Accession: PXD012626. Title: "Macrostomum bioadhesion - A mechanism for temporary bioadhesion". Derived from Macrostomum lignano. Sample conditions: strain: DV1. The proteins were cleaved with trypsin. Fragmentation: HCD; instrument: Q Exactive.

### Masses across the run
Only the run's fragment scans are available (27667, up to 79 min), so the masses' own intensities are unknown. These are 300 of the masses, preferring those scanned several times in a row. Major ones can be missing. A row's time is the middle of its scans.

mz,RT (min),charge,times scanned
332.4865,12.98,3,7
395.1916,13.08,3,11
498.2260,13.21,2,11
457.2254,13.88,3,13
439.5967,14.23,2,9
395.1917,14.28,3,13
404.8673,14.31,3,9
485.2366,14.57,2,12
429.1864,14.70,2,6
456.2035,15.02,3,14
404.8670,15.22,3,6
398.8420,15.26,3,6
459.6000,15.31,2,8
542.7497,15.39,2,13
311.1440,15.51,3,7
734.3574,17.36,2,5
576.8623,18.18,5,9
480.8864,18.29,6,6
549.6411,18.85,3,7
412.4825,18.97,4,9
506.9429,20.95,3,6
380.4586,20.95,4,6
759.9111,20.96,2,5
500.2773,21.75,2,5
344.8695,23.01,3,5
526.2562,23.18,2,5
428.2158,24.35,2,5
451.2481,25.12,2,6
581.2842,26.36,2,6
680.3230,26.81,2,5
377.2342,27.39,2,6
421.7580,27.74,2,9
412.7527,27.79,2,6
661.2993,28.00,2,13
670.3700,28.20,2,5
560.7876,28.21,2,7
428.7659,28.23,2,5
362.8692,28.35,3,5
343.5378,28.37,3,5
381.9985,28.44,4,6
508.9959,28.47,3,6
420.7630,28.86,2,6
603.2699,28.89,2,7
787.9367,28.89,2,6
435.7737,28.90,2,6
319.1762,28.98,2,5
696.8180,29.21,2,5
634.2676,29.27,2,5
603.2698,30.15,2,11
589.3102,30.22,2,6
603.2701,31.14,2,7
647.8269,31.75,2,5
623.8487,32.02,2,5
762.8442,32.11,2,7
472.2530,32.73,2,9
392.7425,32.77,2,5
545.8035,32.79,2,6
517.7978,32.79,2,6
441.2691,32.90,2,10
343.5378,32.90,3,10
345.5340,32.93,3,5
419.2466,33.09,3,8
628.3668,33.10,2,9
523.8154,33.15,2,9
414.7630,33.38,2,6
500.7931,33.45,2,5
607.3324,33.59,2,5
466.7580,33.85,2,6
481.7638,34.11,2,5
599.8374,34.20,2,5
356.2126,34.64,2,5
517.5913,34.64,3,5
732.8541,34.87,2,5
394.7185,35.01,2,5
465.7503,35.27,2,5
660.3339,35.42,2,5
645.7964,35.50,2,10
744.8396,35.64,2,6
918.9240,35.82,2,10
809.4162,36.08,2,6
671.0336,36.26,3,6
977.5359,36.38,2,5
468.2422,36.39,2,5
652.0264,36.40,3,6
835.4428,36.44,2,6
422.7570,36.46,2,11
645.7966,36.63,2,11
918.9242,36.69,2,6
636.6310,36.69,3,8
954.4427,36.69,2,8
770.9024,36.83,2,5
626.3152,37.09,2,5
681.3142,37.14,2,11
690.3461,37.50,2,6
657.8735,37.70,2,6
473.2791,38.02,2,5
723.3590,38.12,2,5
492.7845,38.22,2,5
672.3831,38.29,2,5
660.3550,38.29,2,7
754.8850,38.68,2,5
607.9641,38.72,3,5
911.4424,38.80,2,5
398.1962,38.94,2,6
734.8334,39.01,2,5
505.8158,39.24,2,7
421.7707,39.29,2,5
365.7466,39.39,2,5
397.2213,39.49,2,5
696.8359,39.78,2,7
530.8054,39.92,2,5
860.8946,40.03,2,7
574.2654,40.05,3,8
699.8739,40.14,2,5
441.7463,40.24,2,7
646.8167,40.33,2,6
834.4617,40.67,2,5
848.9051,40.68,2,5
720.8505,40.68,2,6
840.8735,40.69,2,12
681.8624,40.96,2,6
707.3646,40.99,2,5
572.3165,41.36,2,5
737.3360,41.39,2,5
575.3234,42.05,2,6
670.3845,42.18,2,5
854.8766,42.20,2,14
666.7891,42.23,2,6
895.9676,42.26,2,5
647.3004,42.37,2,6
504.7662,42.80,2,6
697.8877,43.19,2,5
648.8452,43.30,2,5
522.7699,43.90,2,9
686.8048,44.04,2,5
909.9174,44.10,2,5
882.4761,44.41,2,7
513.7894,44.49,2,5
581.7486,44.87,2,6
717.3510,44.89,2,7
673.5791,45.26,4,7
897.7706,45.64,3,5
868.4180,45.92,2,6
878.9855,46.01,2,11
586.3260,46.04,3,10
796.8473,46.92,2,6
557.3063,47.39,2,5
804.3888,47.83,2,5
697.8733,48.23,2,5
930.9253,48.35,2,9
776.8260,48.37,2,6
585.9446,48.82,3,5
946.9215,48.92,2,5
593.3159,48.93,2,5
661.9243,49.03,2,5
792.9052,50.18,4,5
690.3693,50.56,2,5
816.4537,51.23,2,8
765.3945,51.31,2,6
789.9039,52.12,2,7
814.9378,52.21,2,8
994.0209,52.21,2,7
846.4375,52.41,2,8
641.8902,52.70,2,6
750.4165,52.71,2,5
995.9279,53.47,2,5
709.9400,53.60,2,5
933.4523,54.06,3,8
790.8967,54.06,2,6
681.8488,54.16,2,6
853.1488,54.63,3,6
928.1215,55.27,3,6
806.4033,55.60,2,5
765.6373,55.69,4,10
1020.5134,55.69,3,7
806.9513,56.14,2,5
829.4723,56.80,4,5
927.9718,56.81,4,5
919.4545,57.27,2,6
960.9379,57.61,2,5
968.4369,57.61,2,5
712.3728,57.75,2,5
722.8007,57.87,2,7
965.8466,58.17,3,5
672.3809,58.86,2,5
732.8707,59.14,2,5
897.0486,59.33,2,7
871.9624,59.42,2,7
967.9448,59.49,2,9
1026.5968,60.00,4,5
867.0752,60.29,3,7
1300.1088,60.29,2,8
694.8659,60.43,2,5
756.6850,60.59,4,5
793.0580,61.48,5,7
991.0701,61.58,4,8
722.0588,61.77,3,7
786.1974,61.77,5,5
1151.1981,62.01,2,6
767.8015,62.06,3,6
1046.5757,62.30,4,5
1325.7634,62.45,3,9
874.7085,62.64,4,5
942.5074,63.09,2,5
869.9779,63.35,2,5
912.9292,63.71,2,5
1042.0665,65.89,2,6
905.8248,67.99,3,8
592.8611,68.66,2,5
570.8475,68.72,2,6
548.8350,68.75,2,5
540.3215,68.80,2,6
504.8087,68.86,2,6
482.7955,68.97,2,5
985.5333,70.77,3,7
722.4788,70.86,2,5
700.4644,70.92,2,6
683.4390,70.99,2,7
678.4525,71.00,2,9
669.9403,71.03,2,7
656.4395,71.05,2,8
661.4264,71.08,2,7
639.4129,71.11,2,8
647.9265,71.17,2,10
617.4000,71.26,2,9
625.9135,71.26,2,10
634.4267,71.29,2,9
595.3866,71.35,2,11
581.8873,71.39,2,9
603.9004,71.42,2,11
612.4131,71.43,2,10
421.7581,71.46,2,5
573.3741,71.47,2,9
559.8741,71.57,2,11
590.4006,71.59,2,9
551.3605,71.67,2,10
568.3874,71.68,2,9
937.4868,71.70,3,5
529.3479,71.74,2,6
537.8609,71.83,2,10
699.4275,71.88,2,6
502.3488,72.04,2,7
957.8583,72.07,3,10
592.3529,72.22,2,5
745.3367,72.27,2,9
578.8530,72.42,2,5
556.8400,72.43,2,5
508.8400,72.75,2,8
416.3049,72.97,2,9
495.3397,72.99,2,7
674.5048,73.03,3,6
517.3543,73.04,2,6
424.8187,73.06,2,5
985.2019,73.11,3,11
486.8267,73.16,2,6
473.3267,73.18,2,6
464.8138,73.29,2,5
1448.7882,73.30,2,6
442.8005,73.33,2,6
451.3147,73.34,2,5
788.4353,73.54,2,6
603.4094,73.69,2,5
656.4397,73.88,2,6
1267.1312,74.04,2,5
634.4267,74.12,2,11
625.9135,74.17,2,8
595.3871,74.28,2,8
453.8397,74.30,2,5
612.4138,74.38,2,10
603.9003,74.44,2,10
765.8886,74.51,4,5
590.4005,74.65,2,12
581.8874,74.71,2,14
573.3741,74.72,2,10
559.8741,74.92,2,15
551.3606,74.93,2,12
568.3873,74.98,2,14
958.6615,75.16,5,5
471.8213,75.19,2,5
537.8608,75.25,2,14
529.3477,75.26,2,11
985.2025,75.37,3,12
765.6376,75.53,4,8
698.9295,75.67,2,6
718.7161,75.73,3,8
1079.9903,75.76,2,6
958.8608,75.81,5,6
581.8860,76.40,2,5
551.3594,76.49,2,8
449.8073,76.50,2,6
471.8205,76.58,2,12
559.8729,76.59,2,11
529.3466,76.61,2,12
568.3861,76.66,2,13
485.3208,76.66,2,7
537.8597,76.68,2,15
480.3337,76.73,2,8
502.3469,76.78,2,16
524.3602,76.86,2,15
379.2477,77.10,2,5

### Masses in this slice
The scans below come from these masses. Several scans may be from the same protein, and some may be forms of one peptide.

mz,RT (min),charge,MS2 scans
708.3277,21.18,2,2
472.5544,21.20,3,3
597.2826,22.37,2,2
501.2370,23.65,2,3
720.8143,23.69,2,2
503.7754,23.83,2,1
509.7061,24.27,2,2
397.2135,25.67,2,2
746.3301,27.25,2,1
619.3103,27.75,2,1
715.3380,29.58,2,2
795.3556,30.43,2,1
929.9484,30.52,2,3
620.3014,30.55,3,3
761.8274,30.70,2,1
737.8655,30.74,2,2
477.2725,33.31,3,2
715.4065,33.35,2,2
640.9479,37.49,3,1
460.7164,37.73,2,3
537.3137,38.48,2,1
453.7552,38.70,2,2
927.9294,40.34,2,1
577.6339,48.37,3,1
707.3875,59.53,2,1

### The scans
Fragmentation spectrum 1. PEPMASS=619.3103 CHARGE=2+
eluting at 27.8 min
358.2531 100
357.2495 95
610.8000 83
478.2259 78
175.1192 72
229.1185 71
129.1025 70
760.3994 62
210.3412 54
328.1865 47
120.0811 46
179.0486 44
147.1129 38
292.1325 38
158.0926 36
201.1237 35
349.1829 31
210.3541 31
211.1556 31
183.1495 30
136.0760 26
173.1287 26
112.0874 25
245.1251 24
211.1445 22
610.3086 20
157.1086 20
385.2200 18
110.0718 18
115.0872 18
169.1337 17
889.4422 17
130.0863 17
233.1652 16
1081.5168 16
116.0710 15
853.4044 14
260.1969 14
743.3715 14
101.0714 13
Fragment matches: 175.12 y1 | 349.18 y3 | 478.23 y4 | 853.40 y7 | 1081.52 y9 | 385.22 b3 | 760.40 b6 | 889.44 b7 | 157.11 y1-H2O | 158.09 y1-NH3 | 245.13 y2-NH3 | 743.37 b6-NH3 | 610.31 prec-H2O^2 | 610.80 prec-NH3^2 | 112.09 immonium R-NH3 | 120.08 immonium F
What it could be:
1. RVEFLDESSR (possible)
2. RVEFIDESSR (possible)
I/L variants: identical fragment masses.

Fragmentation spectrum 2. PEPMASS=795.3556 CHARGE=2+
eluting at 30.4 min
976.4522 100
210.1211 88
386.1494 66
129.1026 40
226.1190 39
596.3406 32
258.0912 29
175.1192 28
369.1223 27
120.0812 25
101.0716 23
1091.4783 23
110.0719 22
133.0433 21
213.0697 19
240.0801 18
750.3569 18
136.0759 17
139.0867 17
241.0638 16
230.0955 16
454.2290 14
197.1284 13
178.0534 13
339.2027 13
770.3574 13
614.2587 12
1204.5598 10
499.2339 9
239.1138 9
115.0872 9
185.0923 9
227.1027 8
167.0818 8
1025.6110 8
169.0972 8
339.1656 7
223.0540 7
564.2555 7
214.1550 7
Fragment matches: 175.12 y1 | 564.26 y5 | 750.36 y7 | 976.45 y9 | 1091.48 y10 | 1204.56 y11 | 258.09 b2 | 386.15 b3 | 499.23 b4 | 614.26 b5 | 240.08 b2-H2O | 369.12 b3-NH3 | 133.04 a1 | 230.10 a2 | 226.12 int. PQ | 227.10 int. PE | 339.20 int. PQL | 454.23 int. PQLD | 101.07 immonium Q
What it could be:
1. C(cam)PQLDPESVC(cam)SAAR (confident)

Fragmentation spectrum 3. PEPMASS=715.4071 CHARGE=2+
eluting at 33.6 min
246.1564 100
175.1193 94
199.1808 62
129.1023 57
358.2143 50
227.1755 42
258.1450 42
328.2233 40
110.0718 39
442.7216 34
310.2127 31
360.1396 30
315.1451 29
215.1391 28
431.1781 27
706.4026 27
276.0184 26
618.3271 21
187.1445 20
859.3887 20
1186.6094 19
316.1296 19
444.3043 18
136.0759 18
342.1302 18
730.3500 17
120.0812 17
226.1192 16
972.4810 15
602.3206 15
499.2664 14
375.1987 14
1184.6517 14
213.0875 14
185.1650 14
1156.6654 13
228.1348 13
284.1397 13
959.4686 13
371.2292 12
Fragment matches: 175.12 y1 | 246.16 y2 | 375.20 y3 | 602.32 y10^2 | 227.18 b2 | 328.22 b3 | 1184.65 b10 | 730.35 y6-NH3 | 859.39 y7-NH3 | 972.48 y8-NH3 | 1186.61 y10-NH3 | 310.21 b3-H2O | 199.18 a2 | 1156.67 a10 | 706.40 prec-H2O^2 | 187.14 int. LT-CO | 215.14 int. LT
What it could be:
1. ILTLLESEREAR (likely)

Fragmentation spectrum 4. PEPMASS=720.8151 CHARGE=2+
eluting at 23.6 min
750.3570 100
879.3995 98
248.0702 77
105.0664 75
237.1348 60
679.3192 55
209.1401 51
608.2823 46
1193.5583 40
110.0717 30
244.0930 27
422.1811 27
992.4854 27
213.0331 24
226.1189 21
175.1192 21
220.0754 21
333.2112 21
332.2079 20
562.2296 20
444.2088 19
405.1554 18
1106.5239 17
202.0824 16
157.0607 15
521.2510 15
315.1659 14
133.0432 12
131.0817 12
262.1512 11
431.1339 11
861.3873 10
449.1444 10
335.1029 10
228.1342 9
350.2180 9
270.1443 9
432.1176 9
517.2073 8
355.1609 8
Fragment matches: 175.12 y1 | 262.15 y2 | 422.18 y3 | 521.25 y4 | 608.28 y5 | 679.32 y6 | 750.36 y7 | 879.40 y8 | 992.49 y9 | 1106.52 y10 | 1193.56 y11 | 248.07 b2 | 335.10 b3 | 449.14 b4 | 562.23 b5 | 405.16 y3-NH3 | 861.39 y8-H2O | 431.13 b4-H2O | 432.12 b4-NH3 | 220.08 a2 | 202.08 int. SN | 228.13 int. NL | 315.17 int. SNL | 444.21 int. SNLE | 133.04 immonium C(cam)
What it could be:
1. SC(cam)SNLEAASVC(cam)SR (confident)

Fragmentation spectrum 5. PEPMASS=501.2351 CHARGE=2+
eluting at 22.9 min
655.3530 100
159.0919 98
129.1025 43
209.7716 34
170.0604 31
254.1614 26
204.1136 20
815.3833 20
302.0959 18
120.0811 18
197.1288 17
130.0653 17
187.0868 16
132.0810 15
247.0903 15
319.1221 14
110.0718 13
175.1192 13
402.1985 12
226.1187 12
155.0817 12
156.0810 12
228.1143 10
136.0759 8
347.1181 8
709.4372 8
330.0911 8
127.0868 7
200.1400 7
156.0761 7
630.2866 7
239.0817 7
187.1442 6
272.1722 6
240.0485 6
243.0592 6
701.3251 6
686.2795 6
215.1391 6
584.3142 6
Fragment matches: 402.20 y4 | 655.35 y6 | 815.38 y7 | 347.12 b2 | 319.12 a2 | 159.09 immonium W
What it could be:
1. WC(cam)PRPQSA (likely)

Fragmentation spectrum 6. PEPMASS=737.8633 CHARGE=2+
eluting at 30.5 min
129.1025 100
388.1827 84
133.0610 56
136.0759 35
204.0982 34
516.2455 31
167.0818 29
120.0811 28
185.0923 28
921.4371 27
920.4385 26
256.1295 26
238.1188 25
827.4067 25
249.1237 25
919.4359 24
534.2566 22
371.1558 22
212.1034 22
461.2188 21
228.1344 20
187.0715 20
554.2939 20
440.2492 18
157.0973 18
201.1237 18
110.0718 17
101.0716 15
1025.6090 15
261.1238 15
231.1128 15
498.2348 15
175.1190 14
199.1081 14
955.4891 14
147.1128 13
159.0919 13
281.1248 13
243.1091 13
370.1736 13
Fragment matches: -
What it could be: unidentified

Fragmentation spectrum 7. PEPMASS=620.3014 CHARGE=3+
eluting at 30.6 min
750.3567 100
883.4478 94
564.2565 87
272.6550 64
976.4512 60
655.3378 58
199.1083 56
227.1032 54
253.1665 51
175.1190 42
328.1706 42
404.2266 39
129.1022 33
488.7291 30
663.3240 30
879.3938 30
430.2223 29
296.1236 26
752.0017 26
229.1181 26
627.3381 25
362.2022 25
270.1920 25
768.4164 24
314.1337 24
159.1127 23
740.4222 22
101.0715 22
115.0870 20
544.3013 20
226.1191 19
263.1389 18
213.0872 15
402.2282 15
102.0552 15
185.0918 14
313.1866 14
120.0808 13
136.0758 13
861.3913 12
Compared with scan 2, the neutral mass is about 269.19 Da heavier. Shared peaks include scan 2's y1, y5, y7 and y9. Moved by the same mass: scan 2's b3 to 655.34 (b5 here), b4 to 768.42 (b6 here), b5 to 883.45 (b7 here).
Fragment matches: 175.12 y1 | 404.23 y4 | 564.26 y5 | 663.32 y6 | 750.36 y7 | 879.39 y8 | 976.45 y9 | 488.73 y9^2 | 270.19 b2 | 430.22 b3 | 655.34 b5 | 328.17 b5^2 | 768.42 b6 | 883.45 b7 | 861.39 y8-H2O | 253.17 b2-NH3 | 402.23 a3 | 627.34 a5 | 740.42 a6 | 185.09 int. DP-CO | 199.11 int. PE-CO | 213.09 int. DP | 226.12 int. PQ | 227.10 int. PE | 229.12 int. LD | 296.12 int. PES-H2O | 314.13 int. PES | 101.07 immonium Q | 102.06 immonium E
What it could be:
1. LRC(cam)PQLDPESVC(cam)SAAR (confident)

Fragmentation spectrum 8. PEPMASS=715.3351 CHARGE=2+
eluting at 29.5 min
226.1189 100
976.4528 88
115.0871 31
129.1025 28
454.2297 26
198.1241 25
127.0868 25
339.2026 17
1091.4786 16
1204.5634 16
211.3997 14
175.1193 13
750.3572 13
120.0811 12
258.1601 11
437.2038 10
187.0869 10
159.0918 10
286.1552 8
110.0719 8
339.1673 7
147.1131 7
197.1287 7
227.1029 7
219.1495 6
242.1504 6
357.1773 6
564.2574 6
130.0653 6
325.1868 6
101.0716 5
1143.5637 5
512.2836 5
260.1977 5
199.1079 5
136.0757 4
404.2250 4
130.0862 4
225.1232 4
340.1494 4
Against scan 2, the neutral mass is about 160.04 Da lighter. Shared peaks include scan 2's y1, y5, y7, y9, y10 and y11. Shifted by that mass: that scan's b4 to 339.20 (b3 here), b5 to 454.23 (b4 here).
Fragment matches: 175.12 y1 | 404.23 y4 | 564.26 y5 | 750.36 y7 | 976.45 y9 | 1091.48 y10 | 1204.56 y11 | 226.12 b2 | 339.20 b3 | 454.23 b4 | 437.20 b4-NH3 | 198.12 a2 | 199.11 int. PE-CO | 227.10 int. PE | 242.15 int. QL | 357.18 int. QLD | 101.07 immonium Q
What it could be:
1. PQLDPESVC(cam)SAAR (probable)

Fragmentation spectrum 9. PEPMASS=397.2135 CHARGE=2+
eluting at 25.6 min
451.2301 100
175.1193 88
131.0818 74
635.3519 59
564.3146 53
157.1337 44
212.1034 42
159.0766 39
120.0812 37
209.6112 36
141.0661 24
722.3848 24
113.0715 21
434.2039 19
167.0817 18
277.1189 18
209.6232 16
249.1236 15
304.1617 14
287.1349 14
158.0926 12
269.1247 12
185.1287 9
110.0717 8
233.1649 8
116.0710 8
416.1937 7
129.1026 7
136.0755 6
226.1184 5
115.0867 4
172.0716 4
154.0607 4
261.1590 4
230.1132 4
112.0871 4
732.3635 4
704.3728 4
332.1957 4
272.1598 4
Fragment matches: 175.12 y1 | 304.16 y2 | 451.23 y3 | 564.31 y4 | 635.35 y5 | 722.38 y6 | 159.08 b2 | 230.11 b3 | 158.09 y1-NH3 | 287.13 y2-NH3 | 434.20 y3-NH3 | 704.37 y6-H2O | 141.07 b2-H2O | 212.10 b3-H2O | 131.08 a2 | 157.13 int. AI-CO | 185.13 int. AI | 233.16 int. IF-CO | 249.12 int. FE-CO | 261.16 int. IF | 272.16 int. SAI | 277.12 int. FE | 332.20 int. AIF | 112.09 immonium R-NH3 | 120.08 immonium F
What it could be:
1. ASAIFER (confident)

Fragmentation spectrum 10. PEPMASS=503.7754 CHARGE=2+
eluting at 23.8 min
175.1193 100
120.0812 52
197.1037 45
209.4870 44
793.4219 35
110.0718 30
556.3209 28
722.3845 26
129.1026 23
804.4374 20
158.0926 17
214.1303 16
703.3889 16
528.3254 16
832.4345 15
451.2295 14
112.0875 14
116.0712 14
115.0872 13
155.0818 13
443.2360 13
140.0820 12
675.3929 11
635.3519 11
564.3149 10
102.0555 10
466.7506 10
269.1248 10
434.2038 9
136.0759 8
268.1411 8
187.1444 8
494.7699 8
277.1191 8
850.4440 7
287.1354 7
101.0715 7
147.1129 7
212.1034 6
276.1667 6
Compared with scan 9, the neutral mass is about 213.12 Da heavier. Shared peaks include that scan's y1, y3, y4, y5 and y6. Moved by the same mass: scan 9's b3 to 443.24 (b5 here).
Fragment matches: 175.12 y1 | 451.23 y3 | 564.31 y4 | 635.35 y5 | 722.38 y6 | 793.42 y7 | 214.13 b2 | 443.24 b5 | 556.32 b6 | 703.39 b7 | 832.43 b8 | 158.09 y1-NH3 | 287.14 y2-NH3 | 434.20 y3-NH3 | 466.75 y8-NH3^2 | 197.10 b2-NH3 | 268.14 b3-NH3 | 528.33 a6 | 675.39 a7 | 804.44 a8 | 494.77 prec-H2O^2 | 277.12 int. FE | 102.06 immonium E | 112.09 immonium R-NH3 | 120.08 immonium F
What it could be:
1. GRASAIFER (confident)

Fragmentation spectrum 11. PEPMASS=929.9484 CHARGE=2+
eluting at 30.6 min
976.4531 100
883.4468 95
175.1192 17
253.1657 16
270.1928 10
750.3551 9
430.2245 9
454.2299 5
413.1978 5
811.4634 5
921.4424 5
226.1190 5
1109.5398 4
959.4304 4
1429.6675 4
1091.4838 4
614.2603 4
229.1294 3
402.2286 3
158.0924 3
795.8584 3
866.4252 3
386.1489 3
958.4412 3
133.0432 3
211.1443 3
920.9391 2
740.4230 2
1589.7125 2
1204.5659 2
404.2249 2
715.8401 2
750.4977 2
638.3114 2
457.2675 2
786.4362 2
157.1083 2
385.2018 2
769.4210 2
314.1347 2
Same neutral mass as scan 7, at another charge and at about the same time. Recurring here: that scan's b2, b3, b7, y1, y4, y7 and y9.
Fragment matches: 175.12 y1 | 404.22 y4 | 750.36 y7 | 976.45 y9 | 1091.48 y10 | 1204.57 y11 | 1429.67 y13 | 1589.71 y14 | 270.19 b2 | 430.22 b3 | 883.45 b7 | 1109.54 b9 | 157.11 y1-H2O | 158.09 y1-NH3 | 229.13 y2-NH3 | 958.44 y9-H2O | 959.43 y9-NH3 | 253.17 b2-NH3 | 413.20 b3-NH3 | 638.31 b5-NH3 | 866.43 b7-NH3 | 402.23 a3 | 920.94 prec-H2O^2 | 921.44 prec-NH3^2 | 226.12 int. PQ | 314.13 int. PES | 386.15 int. C(cam)PQ | 454.23 int. PQLD | 133.04 immonium C(cam)
What it could be:
1. LRC(cam)PQLDPESVC(cam)SAAR (confident)

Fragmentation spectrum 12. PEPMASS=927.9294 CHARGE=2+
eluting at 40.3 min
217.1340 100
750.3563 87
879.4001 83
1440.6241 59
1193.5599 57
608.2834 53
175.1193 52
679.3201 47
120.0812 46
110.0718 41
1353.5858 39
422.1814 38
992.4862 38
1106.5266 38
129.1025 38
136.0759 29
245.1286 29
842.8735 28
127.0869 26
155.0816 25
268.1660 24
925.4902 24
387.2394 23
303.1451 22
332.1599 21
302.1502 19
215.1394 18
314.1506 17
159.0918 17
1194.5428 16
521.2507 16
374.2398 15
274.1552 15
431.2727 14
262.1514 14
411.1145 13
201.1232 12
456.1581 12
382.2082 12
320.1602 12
Compared with scan 4, this peptide measures about 414.23 Da heavier. Shared peaks include that scan's y4, y5, y6, y7, y8, y9, y10 and y11.
Fragment matches: 175.12 y1 | 262.15 y2 | 422.18 y3 | 521.25 y4 | 608.28 y5 | 679.32 y6 | 750.36 y7 | 879.40 y8 | 992.49 y9 | 1106.53 y10 | 1193.56 y11 | 1353.59 y12 | 1440.62 y13 | 842.87 y15^2 | 268.17 b3 | 127.09 int. GP-CO | 155.08 int. GP | 217.13 int. PF-CO | 245.13 int. PF | 302.15 int. GPF | 314.15 int. PFS-H2O | 332.16 int. PFS | 120.08 immonium F
What it could be:
1. LGPFSC(cam)SNLEAASVC(cam)SR (confident)

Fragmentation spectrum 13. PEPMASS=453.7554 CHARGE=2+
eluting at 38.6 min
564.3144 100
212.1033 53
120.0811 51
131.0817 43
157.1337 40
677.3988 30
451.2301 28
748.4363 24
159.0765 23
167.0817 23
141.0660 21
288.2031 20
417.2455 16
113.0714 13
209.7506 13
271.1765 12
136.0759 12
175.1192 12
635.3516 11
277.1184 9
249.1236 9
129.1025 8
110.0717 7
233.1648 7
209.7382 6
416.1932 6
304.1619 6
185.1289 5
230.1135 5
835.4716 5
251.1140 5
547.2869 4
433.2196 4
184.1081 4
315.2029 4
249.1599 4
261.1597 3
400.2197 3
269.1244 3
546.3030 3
Against scan 9, the neutral mass is about 113.08 Da heavier. Recurring here: that scan's b2 and b3. Shifted by that mass: scan 9's y1 to 288.20 (y2 here), y2 to 417.25 (y3 here), y3 to 564.31 (y4 here), y4 to 677.40 (y5 here), y5 to 748.44 (y6 here).
Fragment matches: 288.20 y2 | 417.25 y3 | 564.31 y4 | 677.40 y5 | 748.44 y6 | 835.47 y7 | 159.08 b2 | 230.11 b3 | 271.18 y2-NH3 | 400.22 y3-NH3 | 546.30 y4-H2O | 547.29 y4-NH3 | 141.07 b2-H2O | 212.10 b3-H2O | 131.08 a2 | 157.13 int. AI-CO | 185.13 int. AI | 233.16 int. IF-CO | 249.12 int. FE-CO | 261.16 int. IF | 277.12 int. FE | 433.22 int. FER | 120.08 immonium F
What it could be:
1. ASAIFERL (confident)

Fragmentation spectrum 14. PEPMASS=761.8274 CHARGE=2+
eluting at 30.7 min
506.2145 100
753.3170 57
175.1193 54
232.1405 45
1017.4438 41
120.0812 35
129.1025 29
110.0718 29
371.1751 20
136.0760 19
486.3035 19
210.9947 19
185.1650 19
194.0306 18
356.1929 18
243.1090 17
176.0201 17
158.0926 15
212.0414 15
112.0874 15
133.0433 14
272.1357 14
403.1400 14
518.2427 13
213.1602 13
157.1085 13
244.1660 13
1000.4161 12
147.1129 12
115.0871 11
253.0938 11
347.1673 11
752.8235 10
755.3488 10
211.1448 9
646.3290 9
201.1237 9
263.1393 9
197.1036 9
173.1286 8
Fragment matches: 175.12 y1 | 506.21 y4 | 755.35 b7 | 1017.44 b9 | 157.11 y1-H2O | 158.09 y1-NH3 | 272.14 y2-NH3 | 197.10 b2-NH3 | 1000.42 b9-NH3 | 752.82 prec-H2O^2 | 753.32 prec-NH3^2 | 112.09 immonium R-NH3 | 120.08 immonium F | 133.04 immonium C(cam) | 136.08 immonium Y
What it could be:
1. RGSGFSYFDGC(cam)NR (probable)

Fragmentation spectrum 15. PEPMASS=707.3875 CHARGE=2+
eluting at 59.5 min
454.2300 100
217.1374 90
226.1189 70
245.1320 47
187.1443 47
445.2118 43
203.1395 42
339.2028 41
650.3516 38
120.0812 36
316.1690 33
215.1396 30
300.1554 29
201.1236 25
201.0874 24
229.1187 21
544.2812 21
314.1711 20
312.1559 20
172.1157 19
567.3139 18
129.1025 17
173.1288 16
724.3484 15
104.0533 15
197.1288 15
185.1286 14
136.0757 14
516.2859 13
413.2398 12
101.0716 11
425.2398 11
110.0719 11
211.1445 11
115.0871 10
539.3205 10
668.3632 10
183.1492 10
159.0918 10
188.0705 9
Fragment matches: -
What it could be: none found

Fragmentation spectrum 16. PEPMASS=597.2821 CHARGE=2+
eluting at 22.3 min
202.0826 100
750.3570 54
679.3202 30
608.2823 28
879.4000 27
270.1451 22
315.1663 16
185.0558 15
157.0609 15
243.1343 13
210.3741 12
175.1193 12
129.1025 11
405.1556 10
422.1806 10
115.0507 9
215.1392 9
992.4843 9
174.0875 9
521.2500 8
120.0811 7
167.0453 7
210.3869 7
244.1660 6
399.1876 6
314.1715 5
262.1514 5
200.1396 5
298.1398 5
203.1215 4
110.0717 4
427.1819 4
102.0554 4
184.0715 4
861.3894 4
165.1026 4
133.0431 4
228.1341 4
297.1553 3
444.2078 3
Relative to scan 4, this peptide measures about 247.07 Da lighter. Shared peaks include that scan's y2, y3, y4, y5, y6, y7, y8 and y9. Moved by the same mass: that scan's b4 to 202.08 (b2 here), b5 to 315.17 (b3 here).
Fragment matches: 175.12 y1 | 262.15 y2 | 422.18 y3 | 521.25 y4 | 608.28 y5 | 679.32 y6 | 750.36 y7 | 879.40 y8 | 992.48 y9 | 202.08 b2 | 315.17 b3 | 444.21 b4 | 405.16 y3-NH3 | 861.39 y8-H2O | 184.07 b2-H2O | 185.06 b2-NH3 | 297.16 b3-H2O | 298.14 b3-NH3 | 427.18 b4-NH3 | 174.09 a2 | 200.14 int. NL-CO | 215.14 int. LE-CO | 228.13 int. NL | 243.13 int. LE | 314.17 int. LEA | 102.06 immonium E | 133.04 immonium C(cam)
What it could be:
1. SNLEAASVC(cam)SR (confident)

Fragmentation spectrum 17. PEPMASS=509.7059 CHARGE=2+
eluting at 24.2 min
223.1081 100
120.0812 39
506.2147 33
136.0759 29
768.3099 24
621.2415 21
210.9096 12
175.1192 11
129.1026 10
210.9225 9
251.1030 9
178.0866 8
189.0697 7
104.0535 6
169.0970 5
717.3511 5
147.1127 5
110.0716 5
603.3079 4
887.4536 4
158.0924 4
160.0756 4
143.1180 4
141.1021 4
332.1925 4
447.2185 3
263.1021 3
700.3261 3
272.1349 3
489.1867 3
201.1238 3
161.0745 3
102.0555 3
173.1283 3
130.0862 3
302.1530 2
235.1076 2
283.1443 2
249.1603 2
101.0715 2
Against scan 14, the neutral mass is about 504.24 Da lighter. The peaks in common include that scan's y1 and y4. Shifted by that mass: that scan's b7 to 251.10 (b2 here).
Fragment matches: 175.12 y1 | 506.21 y4 | 621.24 y5 | 768.31 y6 | 251.10 b2 | 158.09 y1-NH3 | 272.13 y2-NH3 | 489.19 y4-NH3 | 223.11 a2 | 235.11 int. FD-CO | 263.10 int. FD | 120.08 immonium F | 136.08 immonium Y
What it could be:
1. SYFDGC(cam)NR (confident)

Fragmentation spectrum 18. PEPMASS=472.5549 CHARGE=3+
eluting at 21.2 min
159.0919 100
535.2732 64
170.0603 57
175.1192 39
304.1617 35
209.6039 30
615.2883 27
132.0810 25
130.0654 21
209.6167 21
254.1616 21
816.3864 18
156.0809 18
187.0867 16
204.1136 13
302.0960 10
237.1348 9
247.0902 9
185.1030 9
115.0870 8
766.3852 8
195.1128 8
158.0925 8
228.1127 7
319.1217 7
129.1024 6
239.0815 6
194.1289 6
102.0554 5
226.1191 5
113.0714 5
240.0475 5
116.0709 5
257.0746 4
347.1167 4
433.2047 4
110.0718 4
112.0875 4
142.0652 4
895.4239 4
Fragment matches: 175.12 y1 | 304.16 y2 | 433.20 y3 | 816.39 y7 | 535.27 y9^2 | 615.29 y10^2 | 347.12 b2 | 158.09 y1-NH3 | 319.12 a2 | 226.12 int. PQ | 254.16 int. PR | 102.06 immonium E | 112.09 immonium R-NH3 | 159.09 immonium W
What it could be:
1. WC(cam)PRPQSAEER (confident)

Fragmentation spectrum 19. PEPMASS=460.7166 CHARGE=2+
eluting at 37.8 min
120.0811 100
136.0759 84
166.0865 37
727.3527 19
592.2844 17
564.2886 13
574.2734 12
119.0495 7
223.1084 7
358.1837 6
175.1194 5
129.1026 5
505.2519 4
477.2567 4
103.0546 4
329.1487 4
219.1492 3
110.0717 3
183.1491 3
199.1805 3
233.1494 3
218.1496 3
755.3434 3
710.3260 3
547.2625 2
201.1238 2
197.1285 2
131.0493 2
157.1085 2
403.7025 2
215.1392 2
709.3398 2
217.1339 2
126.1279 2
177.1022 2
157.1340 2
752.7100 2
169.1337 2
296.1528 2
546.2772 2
Fragment matches: 166.09 y1 | 329.15 y2 | 358.18 b4 | 505.25 b5 | 592.28 b6 | 755.34 b7 | 574.27 b6-H2O | 477.26 a5 | 564.29 a6 | 727.35 a7 | 120.08 immonium F | 136.08 immonium Y
What it could be:
1. RGSGFSYF (probable)

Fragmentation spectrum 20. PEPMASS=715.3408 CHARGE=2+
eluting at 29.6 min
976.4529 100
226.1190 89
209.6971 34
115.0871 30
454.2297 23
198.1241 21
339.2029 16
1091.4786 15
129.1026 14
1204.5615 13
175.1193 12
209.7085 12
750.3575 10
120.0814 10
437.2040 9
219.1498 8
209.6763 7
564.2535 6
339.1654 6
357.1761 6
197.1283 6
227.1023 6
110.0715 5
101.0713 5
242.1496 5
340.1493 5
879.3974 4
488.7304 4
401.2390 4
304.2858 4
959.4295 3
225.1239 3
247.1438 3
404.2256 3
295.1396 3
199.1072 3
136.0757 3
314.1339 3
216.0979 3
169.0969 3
The same precursor as scan 8 and at about the same time. Shared peaks include scan 8's b4, y1, y4, y5, y7, y9, y10 and y11.
Fragment matches: 175.12 y1 | 404.23 y4 | 564.25 y5 | 750.36 y7 | 879.40 y8 | 976.45 y9 | 488.73 y9^2 | 1091.48 y10 | 1204.56 y11 | 226.12 b2 | 339.20 b3 | 454.23 b4 | 959.43 y9-NH3 | 437.20 b4-NH3 | 198.12 a2 | 199.11 int. PE-CO | 227.10 int. PE | 242.15 int. QL | 314.13 int. PES | 357.18 int. QLD | 101.07 immonium Q
What it could be:
1. PQLDPESVC(cam)SAAR (confident)

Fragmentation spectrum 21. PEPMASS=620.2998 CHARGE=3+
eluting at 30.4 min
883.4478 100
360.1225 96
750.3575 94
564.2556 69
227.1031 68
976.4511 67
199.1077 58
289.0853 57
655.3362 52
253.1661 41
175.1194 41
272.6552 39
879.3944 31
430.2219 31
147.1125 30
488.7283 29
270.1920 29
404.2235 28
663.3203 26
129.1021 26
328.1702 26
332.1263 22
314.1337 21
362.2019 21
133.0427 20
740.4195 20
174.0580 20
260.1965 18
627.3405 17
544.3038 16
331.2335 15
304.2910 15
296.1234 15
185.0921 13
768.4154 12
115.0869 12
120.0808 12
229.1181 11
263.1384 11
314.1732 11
Same neutral mass as scan 11, in a different charge state and at about the same time. Recurring here: that scan's b2, b3, b7, y1, y4, y7 and y9.
Fragment matches: 175.12 y1 | 404.22 y4 | 564.26 y5 | 663.32 y6 | 750.36 y7 | 879.39 y8 | 976.45 y9 | 488.73 y9^2 | 270.19 b2 | 430.22 b3 | 655.34 b5 | 328.17 b5^2 | 768.42 b6 | 883.45 b7 | 253.17 b2-NH3 | 627.34 a5 | 740.42 a6 | 199.11 int. PE-CO | 227.10 int. PE | 229.12 int. LD | 296.12 int. PES-H2O | 314.13 int. PES | 133.04 immonium C(cam)
What it could be:
1. LRC(cam)PQLDPESVC(cam)SAAR (confident)

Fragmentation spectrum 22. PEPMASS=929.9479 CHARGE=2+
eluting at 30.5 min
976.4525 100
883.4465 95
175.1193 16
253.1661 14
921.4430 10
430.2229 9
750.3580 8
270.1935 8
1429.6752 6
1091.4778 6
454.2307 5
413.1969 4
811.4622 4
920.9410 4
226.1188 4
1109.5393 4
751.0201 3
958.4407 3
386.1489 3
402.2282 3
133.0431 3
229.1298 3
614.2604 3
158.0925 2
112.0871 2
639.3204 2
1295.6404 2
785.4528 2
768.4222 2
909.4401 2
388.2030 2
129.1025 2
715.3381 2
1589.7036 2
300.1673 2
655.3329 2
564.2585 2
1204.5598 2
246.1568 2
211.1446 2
The same precursor as scan 11 and at about the same time. The peaks in common include that scan's b9, y1, y7, y9, y10, y11, y13 and y14.
Fragment matches: 175.12 y1 | 246.16 y2 | 564.26 y5 | 750.36 y7 | 976.45 y9 | 1091.48 y10 | 1204.56 y11 | 1429.68 y13 | 715.34 y13^2 | 1589.70 y14 | 270.19 b2 | 430.22 b3 | 655.33 b5 | 768.42 b6 | 883.45 b7 | 1109.54 b9 | 1295.64 b11 | 158.09 y1-NH3 | 229.13 y2-NH3 | 300.17 y3-NH3 | 958.44 y9-H2O | 253.17 b2-NH3 | 413.20 b3-NH3 | 639.32 b11-H2O^2 | 402.23 a3 | 920.94 prec-H2O^2 | 921.44 prec-NH3^2 | 226.12 int. PQ | 386.15 int. C(cam)PQ | 454.23 int. PQLD | 112.09 immonium R-NH3 | 133.04 immonium C(cam)
What it could be:
1. LRC(cam)PQLDPESVC(cam)SAAR (confident)

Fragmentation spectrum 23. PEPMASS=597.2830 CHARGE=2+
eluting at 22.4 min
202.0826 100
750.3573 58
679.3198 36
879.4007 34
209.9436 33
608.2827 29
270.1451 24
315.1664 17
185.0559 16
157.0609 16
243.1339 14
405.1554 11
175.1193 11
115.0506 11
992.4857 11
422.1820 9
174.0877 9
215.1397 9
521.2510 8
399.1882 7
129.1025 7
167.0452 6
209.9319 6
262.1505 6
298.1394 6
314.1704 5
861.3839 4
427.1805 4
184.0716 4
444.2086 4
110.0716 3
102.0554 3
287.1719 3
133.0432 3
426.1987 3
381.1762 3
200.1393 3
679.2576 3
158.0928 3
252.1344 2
Same precursor as scan 16 and at about the same time. The peaks in common include scan 16's y2, y3, y4, y5, y6, y7, y8 and y9.
Fragment matches: 175.12 y1 | 262.15 y2 | 422.18 y3 | 521.25 y4 | 608.28 y5 | 679.32 y6 | 750.36 y7 | 879.40 y8 | 992.49 y9 | 202.08 b2 | 315.17 b3 | 444.21 b4 | 158.09 y1-NH3 | 405.16 y3-NH3 | 861.38 y8-H2O | 184.07 b2-H2O | 185.06 b2-NH3 | 298.14 b3-NH3 | 426.20 b4-H2O | 427.18 b4-NH3 | 174.09 a2 | 287.17 a3 | 215.14 int. LE-CO | 243.13 int. LE | 314.17 int. LEA | 102.06 immonium E | 133.04 immonium C(cam)
What it could be:
1. SNLEAASVC(cam)SR (confident)

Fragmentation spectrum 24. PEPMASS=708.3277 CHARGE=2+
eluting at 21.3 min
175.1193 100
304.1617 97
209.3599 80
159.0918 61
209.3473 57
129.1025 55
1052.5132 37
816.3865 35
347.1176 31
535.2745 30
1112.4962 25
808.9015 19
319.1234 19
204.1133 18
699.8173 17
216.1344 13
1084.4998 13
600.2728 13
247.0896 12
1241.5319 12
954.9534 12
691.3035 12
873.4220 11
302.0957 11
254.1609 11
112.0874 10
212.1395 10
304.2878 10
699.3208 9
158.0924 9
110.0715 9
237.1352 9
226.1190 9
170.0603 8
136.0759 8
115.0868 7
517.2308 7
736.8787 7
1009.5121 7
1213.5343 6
The same neutral mass as scan 18, in a different charge state and at about the same time. Shared peaks include scan 18's b2, y1, y2, y7 and y9^2.
Fragment matches: 175.12 y1 | 304.16 y2 | 816.39 y7 | 535.27 y9^2 | 347.12 b2 | 600.27 b4 | 1112.50 b9 | 1241.53 b10 | 158.09 y1-NH3 | 1052.51 y9-NH3 | 319.12 a2 | 1084.50 a9 | 699.32 prec-H2O^2 | 699.82 prec-NH3^2 | 226.12 int. PQ | 254.16 int. PR | 112.09 immonium R-NH3 | 159.09 immonium W
What it could be:
1. WC(cam)PRPQSAEER (probable)

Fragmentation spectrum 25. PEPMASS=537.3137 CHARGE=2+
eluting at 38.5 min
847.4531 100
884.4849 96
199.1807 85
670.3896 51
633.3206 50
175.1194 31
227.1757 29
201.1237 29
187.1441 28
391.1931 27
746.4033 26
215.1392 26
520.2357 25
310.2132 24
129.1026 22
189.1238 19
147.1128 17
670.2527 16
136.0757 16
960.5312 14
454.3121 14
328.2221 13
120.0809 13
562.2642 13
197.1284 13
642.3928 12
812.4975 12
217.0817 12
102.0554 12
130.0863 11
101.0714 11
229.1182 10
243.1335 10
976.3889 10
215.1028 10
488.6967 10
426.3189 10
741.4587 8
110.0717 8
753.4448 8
Fragment matches: 175.12 y1 | 391.19 y3 | 520.24 y4 | 633.32 y5 | 746.40 y6 | 847.45 y7 | 960.53 y8 | 227.18 b2 | 328.22 b3 | 310.21 b3-H2O | 199.18 a2 | 187.14 int. LT-CO | 197.13 int. LT-H2O | 215.14 int. LT | 217.08 int. ES | 243.13 int. LE | 102.06 immonium E
What it could be:
1. ILTLLESER (confident)

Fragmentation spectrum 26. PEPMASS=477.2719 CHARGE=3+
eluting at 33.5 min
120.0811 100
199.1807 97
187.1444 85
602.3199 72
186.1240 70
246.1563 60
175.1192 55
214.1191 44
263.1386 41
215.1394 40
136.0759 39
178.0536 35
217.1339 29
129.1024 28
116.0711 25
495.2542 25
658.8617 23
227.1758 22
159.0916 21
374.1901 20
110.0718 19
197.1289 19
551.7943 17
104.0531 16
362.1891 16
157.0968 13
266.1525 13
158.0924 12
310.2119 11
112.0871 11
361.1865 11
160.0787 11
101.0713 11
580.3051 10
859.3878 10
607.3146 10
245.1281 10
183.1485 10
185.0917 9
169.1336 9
Fragment matches: 175.12 y1 | 246.16 y2 | 266.15 y4^2 | 374.19 y6^2 | 495.25 y8^2 | 551.79 y9^2 | 602.32 y10^2 | 658.86 y11^2 | 227.18 b2 | 158.09 y1-NH3 | 859.39 y7-NH3 | 310.21 b3-H2O | 199.18 a2 | 112.09 immonium R-NH3
What it could be:
1. ILTLLESEREAR (confident)

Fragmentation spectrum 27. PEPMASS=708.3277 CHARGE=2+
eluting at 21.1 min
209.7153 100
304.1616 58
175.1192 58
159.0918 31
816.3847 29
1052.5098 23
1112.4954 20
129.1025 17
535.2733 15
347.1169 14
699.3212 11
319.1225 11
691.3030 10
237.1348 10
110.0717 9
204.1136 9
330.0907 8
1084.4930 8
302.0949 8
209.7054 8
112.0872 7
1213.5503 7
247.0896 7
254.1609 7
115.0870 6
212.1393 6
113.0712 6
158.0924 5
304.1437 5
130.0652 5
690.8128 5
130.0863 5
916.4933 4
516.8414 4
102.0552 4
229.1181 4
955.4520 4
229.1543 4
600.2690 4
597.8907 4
Same precursor as scan 24 and at about the same time. Shared peaks include scan 24's b2, b4, b9, y1, y2, y7 and y9^2.
Fragment matches: 175.12 y1 | 304.16 y2 | 816.38 y7 | 535.27 y9^2 | 347.12 b2 | 600.27 b4 | 1112.50 b9 | 158.09 y1-NH3 | 955.45 y8-NH3 | 1052.51 y9-NH3 | 319.12 a2 | 1084.49 a9 | 699.32 prec-H2O^2 | 254.16 int. PR | 102.06 immonium E | 112.09 immonium R-NH3 | 159.09 immonium W
What it could be:
1. WC(cam)PRPQSAEER (probable)

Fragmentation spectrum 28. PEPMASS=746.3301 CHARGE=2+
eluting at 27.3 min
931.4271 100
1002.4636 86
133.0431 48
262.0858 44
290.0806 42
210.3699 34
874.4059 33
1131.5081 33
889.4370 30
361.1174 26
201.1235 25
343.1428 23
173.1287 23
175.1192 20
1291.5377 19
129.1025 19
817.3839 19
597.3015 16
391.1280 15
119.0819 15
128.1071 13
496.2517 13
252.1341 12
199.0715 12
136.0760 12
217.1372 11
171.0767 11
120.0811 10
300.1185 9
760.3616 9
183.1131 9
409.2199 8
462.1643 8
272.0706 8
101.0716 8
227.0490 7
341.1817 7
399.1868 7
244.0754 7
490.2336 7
Fragment matches: 175.12 y1 | 409.22 y3 | 496.25 y4 | 597.30 y5 | 760.36 y6 | 817.38 y7 | 874.41 y8 | 931.43 y9 | 1002.46 y10 | 1131.51 y11 | 1291.54 y12 | 201.12 b2 | 183.11 b2-H2O | 343.14 b3-H2O | 173.13 a2 | 244.08 int. TC(cam)-H2O | 262.09 int. TC(cam) | 272.07 int. C(cam)E-H2O | 290.08 int. C(cam)E | 361.12 int. C(cam)EA | 391.13 int. TC(cam)E | 462.16 int. TC(cam)EA | 120.08 immonium F | 133.04 immonium C(cam) | 136.08 immonium Y
What it could be:
1. VTC(cam)EAGGGYTSSFR (confident)

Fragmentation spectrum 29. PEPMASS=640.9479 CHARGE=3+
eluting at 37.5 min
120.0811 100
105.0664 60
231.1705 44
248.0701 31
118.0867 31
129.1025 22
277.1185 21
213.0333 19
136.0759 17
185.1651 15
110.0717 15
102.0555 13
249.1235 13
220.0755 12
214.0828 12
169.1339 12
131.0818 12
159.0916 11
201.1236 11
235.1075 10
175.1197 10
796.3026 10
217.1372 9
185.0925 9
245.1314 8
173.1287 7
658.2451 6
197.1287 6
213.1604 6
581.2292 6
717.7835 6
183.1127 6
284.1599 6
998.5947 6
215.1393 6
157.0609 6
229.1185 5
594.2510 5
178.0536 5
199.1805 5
Fragment matches: -
What it could be: unknown

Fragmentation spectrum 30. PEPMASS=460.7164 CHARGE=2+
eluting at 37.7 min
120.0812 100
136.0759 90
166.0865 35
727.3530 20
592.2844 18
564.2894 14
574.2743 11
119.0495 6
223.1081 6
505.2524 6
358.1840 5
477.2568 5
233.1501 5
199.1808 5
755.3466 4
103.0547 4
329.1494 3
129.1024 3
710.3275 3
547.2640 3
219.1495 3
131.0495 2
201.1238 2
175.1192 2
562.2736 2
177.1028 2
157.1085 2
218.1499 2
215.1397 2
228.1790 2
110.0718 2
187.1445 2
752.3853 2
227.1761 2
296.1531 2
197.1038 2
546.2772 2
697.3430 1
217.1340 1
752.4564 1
The same precursor as scan 19 and at about the same time. Recurring here: that scan's b4, b5, b6, b7, y1 and y2.
Fragment matches: 166.09 y1 | 329.15 y2 | 358.18 b4 | 505.25 b5 | 592.28 b6 | 755.35 b7 | 197.10 b2-NH3 | 574.27 b6-H2O | 477.26 a5 | 564.29 a6 | 727.35 a7 | 120.08 immonium F | 136.08 immonium Y
What it could be:
1. RGSGFSYF (probable)

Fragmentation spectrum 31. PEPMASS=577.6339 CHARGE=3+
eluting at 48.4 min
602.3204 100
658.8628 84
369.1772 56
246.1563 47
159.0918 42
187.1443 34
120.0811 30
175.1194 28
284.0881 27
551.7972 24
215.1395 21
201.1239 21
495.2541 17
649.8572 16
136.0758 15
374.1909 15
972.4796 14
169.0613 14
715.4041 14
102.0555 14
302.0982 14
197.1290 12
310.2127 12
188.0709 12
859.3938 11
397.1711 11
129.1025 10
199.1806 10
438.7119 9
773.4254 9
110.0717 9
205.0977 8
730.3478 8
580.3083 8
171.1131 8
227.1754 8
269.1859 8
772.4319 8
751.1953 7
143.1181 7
Compared with scan 26, this peptide measures about 301.09 Da heavier. The peaks in common include that scan's y1, y2, y6^2, y8^2, y9^2, y10^2 and y11^2.
Fragment matches: 175.12 y1 | 246.16 y2 | 374.19 y6^2 | 438.71 y7^2 | 495.25 y8^2 | 551.80 y9^2 | 602.32 y10^2 | 658.86 y11^2 | 715.40 y12^2 | 302.10 b3 | 730.35 y6-NH3 | 859.39 y7-NH3 | 972.48 y8-NH3 | 649.86 y11-H2O^2 | 169.06 b2-H2O | 284.09 b3-H2O | 397.17 b4-H2O | 102.06 a1 | 187.14 int. LT-CO | 197.13 int. LT-H2O | 199.18 int. IL-CO | 215.14 int. LT | 227.18 int. IL
What it could be:
1. EGDILTLLESEREAR (confident)

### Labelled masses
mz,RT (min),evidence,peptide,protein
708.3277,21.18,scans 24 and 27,WC(cam)PRPQSAEER,Uncharacterized protein (A0A267E625)
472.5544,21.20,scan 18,WC(cam)PRPQSAEER,Uncharacterized protein (A0A267E625)
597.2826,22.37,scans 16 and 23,SNLEAASVC(cam)SR,Uncharacterized protein (A0A267E625)
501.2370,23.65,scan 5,WC(cam)PRPQSA (uncertain),"Uncharacterized protein (A0A267E625), if the peptide is right"
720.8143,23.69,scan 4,SC(cam)SNLEAASVC(cam)SR,Uncharacterized protein (A0A267E625)
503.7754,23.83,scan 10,GRASAIFER,Uncharacterized protein (A0A267E625)
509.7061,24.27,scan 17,SYFDGC(cam)NR,Uncharacterized protein (A0A267E625)
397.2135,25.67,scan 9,ASAIFER,Uncharacterized protein (A0A267E625)
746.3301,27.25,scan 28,VTC(cam)EAGGGYTSSFR,Uncharacterized protein (A0A267E625)
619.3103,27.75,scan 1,RVEFLDESSR (I or L uncertain),Small ribosomal subunit protein eS28 (A0A267FGU5)
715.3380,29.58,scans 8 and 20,PQLDPESVC(cam)SAAR,Uncharacterized protein (A0A267E625)
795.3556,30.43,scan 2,C(cam)PQLDPESVC(cam)SAAR,Uncharacterized protein (A0A267E625)
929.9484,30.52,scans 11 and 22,LRC(cam)PQLDPESVC(cam)SAAR,Uncharacterized protein (A0A267E625)
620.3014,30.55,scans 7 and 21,LRC(cam)PQLDPESVC(cam)SAAR,Uncharacterized protein (A0A267E625)
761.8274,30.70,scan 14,RGSGFSYFDGC(cam)NR,Uncharacterized protein (A0A267E625)
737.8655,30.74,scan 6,unassigned,-
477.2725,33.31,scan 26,ILTLLESEREAR,Small ribosomal subunit protein eS28 (A0A267FGU5)
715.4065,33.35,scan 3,ILTLLESEREAR (uncertain),"Small ribosomal subunit protein eS28 (A0A267FGU5), if the peptide is right"
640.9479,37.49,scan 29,unassigned,-
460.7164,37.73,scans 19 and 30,RGSGFSYF,Uncharacterized protein (A0A267E625)
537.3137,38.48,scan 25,ILTLLESER,Small ribosomal subunit protein eS28 (A0A267FGU5)
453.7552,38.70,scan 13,ASAIFERL,Uncharacterized protein (A0A267E625)
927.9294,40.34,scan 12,LGPFSC(cam)SNLEAASVC(cam)SR,Uncharacterized protein (A0A267E625)
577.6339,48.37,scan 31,EGDILTLLESEREAR,Small ribosomal subunit protein eS28 (A0A267FGU5)
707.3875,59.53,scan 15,unassigned,-

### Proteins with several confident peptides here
- Scans 1, 25, 26 and 31: 4 peptides of Small ribosomal subunit protein eS28 (BOX15_Mlig002195g1, A0A267FGU5). These scans cover residues 33-42 and 54-68 of its 71 residues. Scan 3 may belong here too.
- Scans 2, 4, 7, 8, 9, 10, 11, 12, 13, 14, 16, 17, 18, 19, 20, 21, 22, 23, 24, 27, 28 and 30: 14 peptides of Uncharacterized protein (BOX15_Mlig004023g1, A0A267E625). These scans cover residues 20-35, 61-71 and 76-128 of its 158 residues. Scan 5 may belong here too.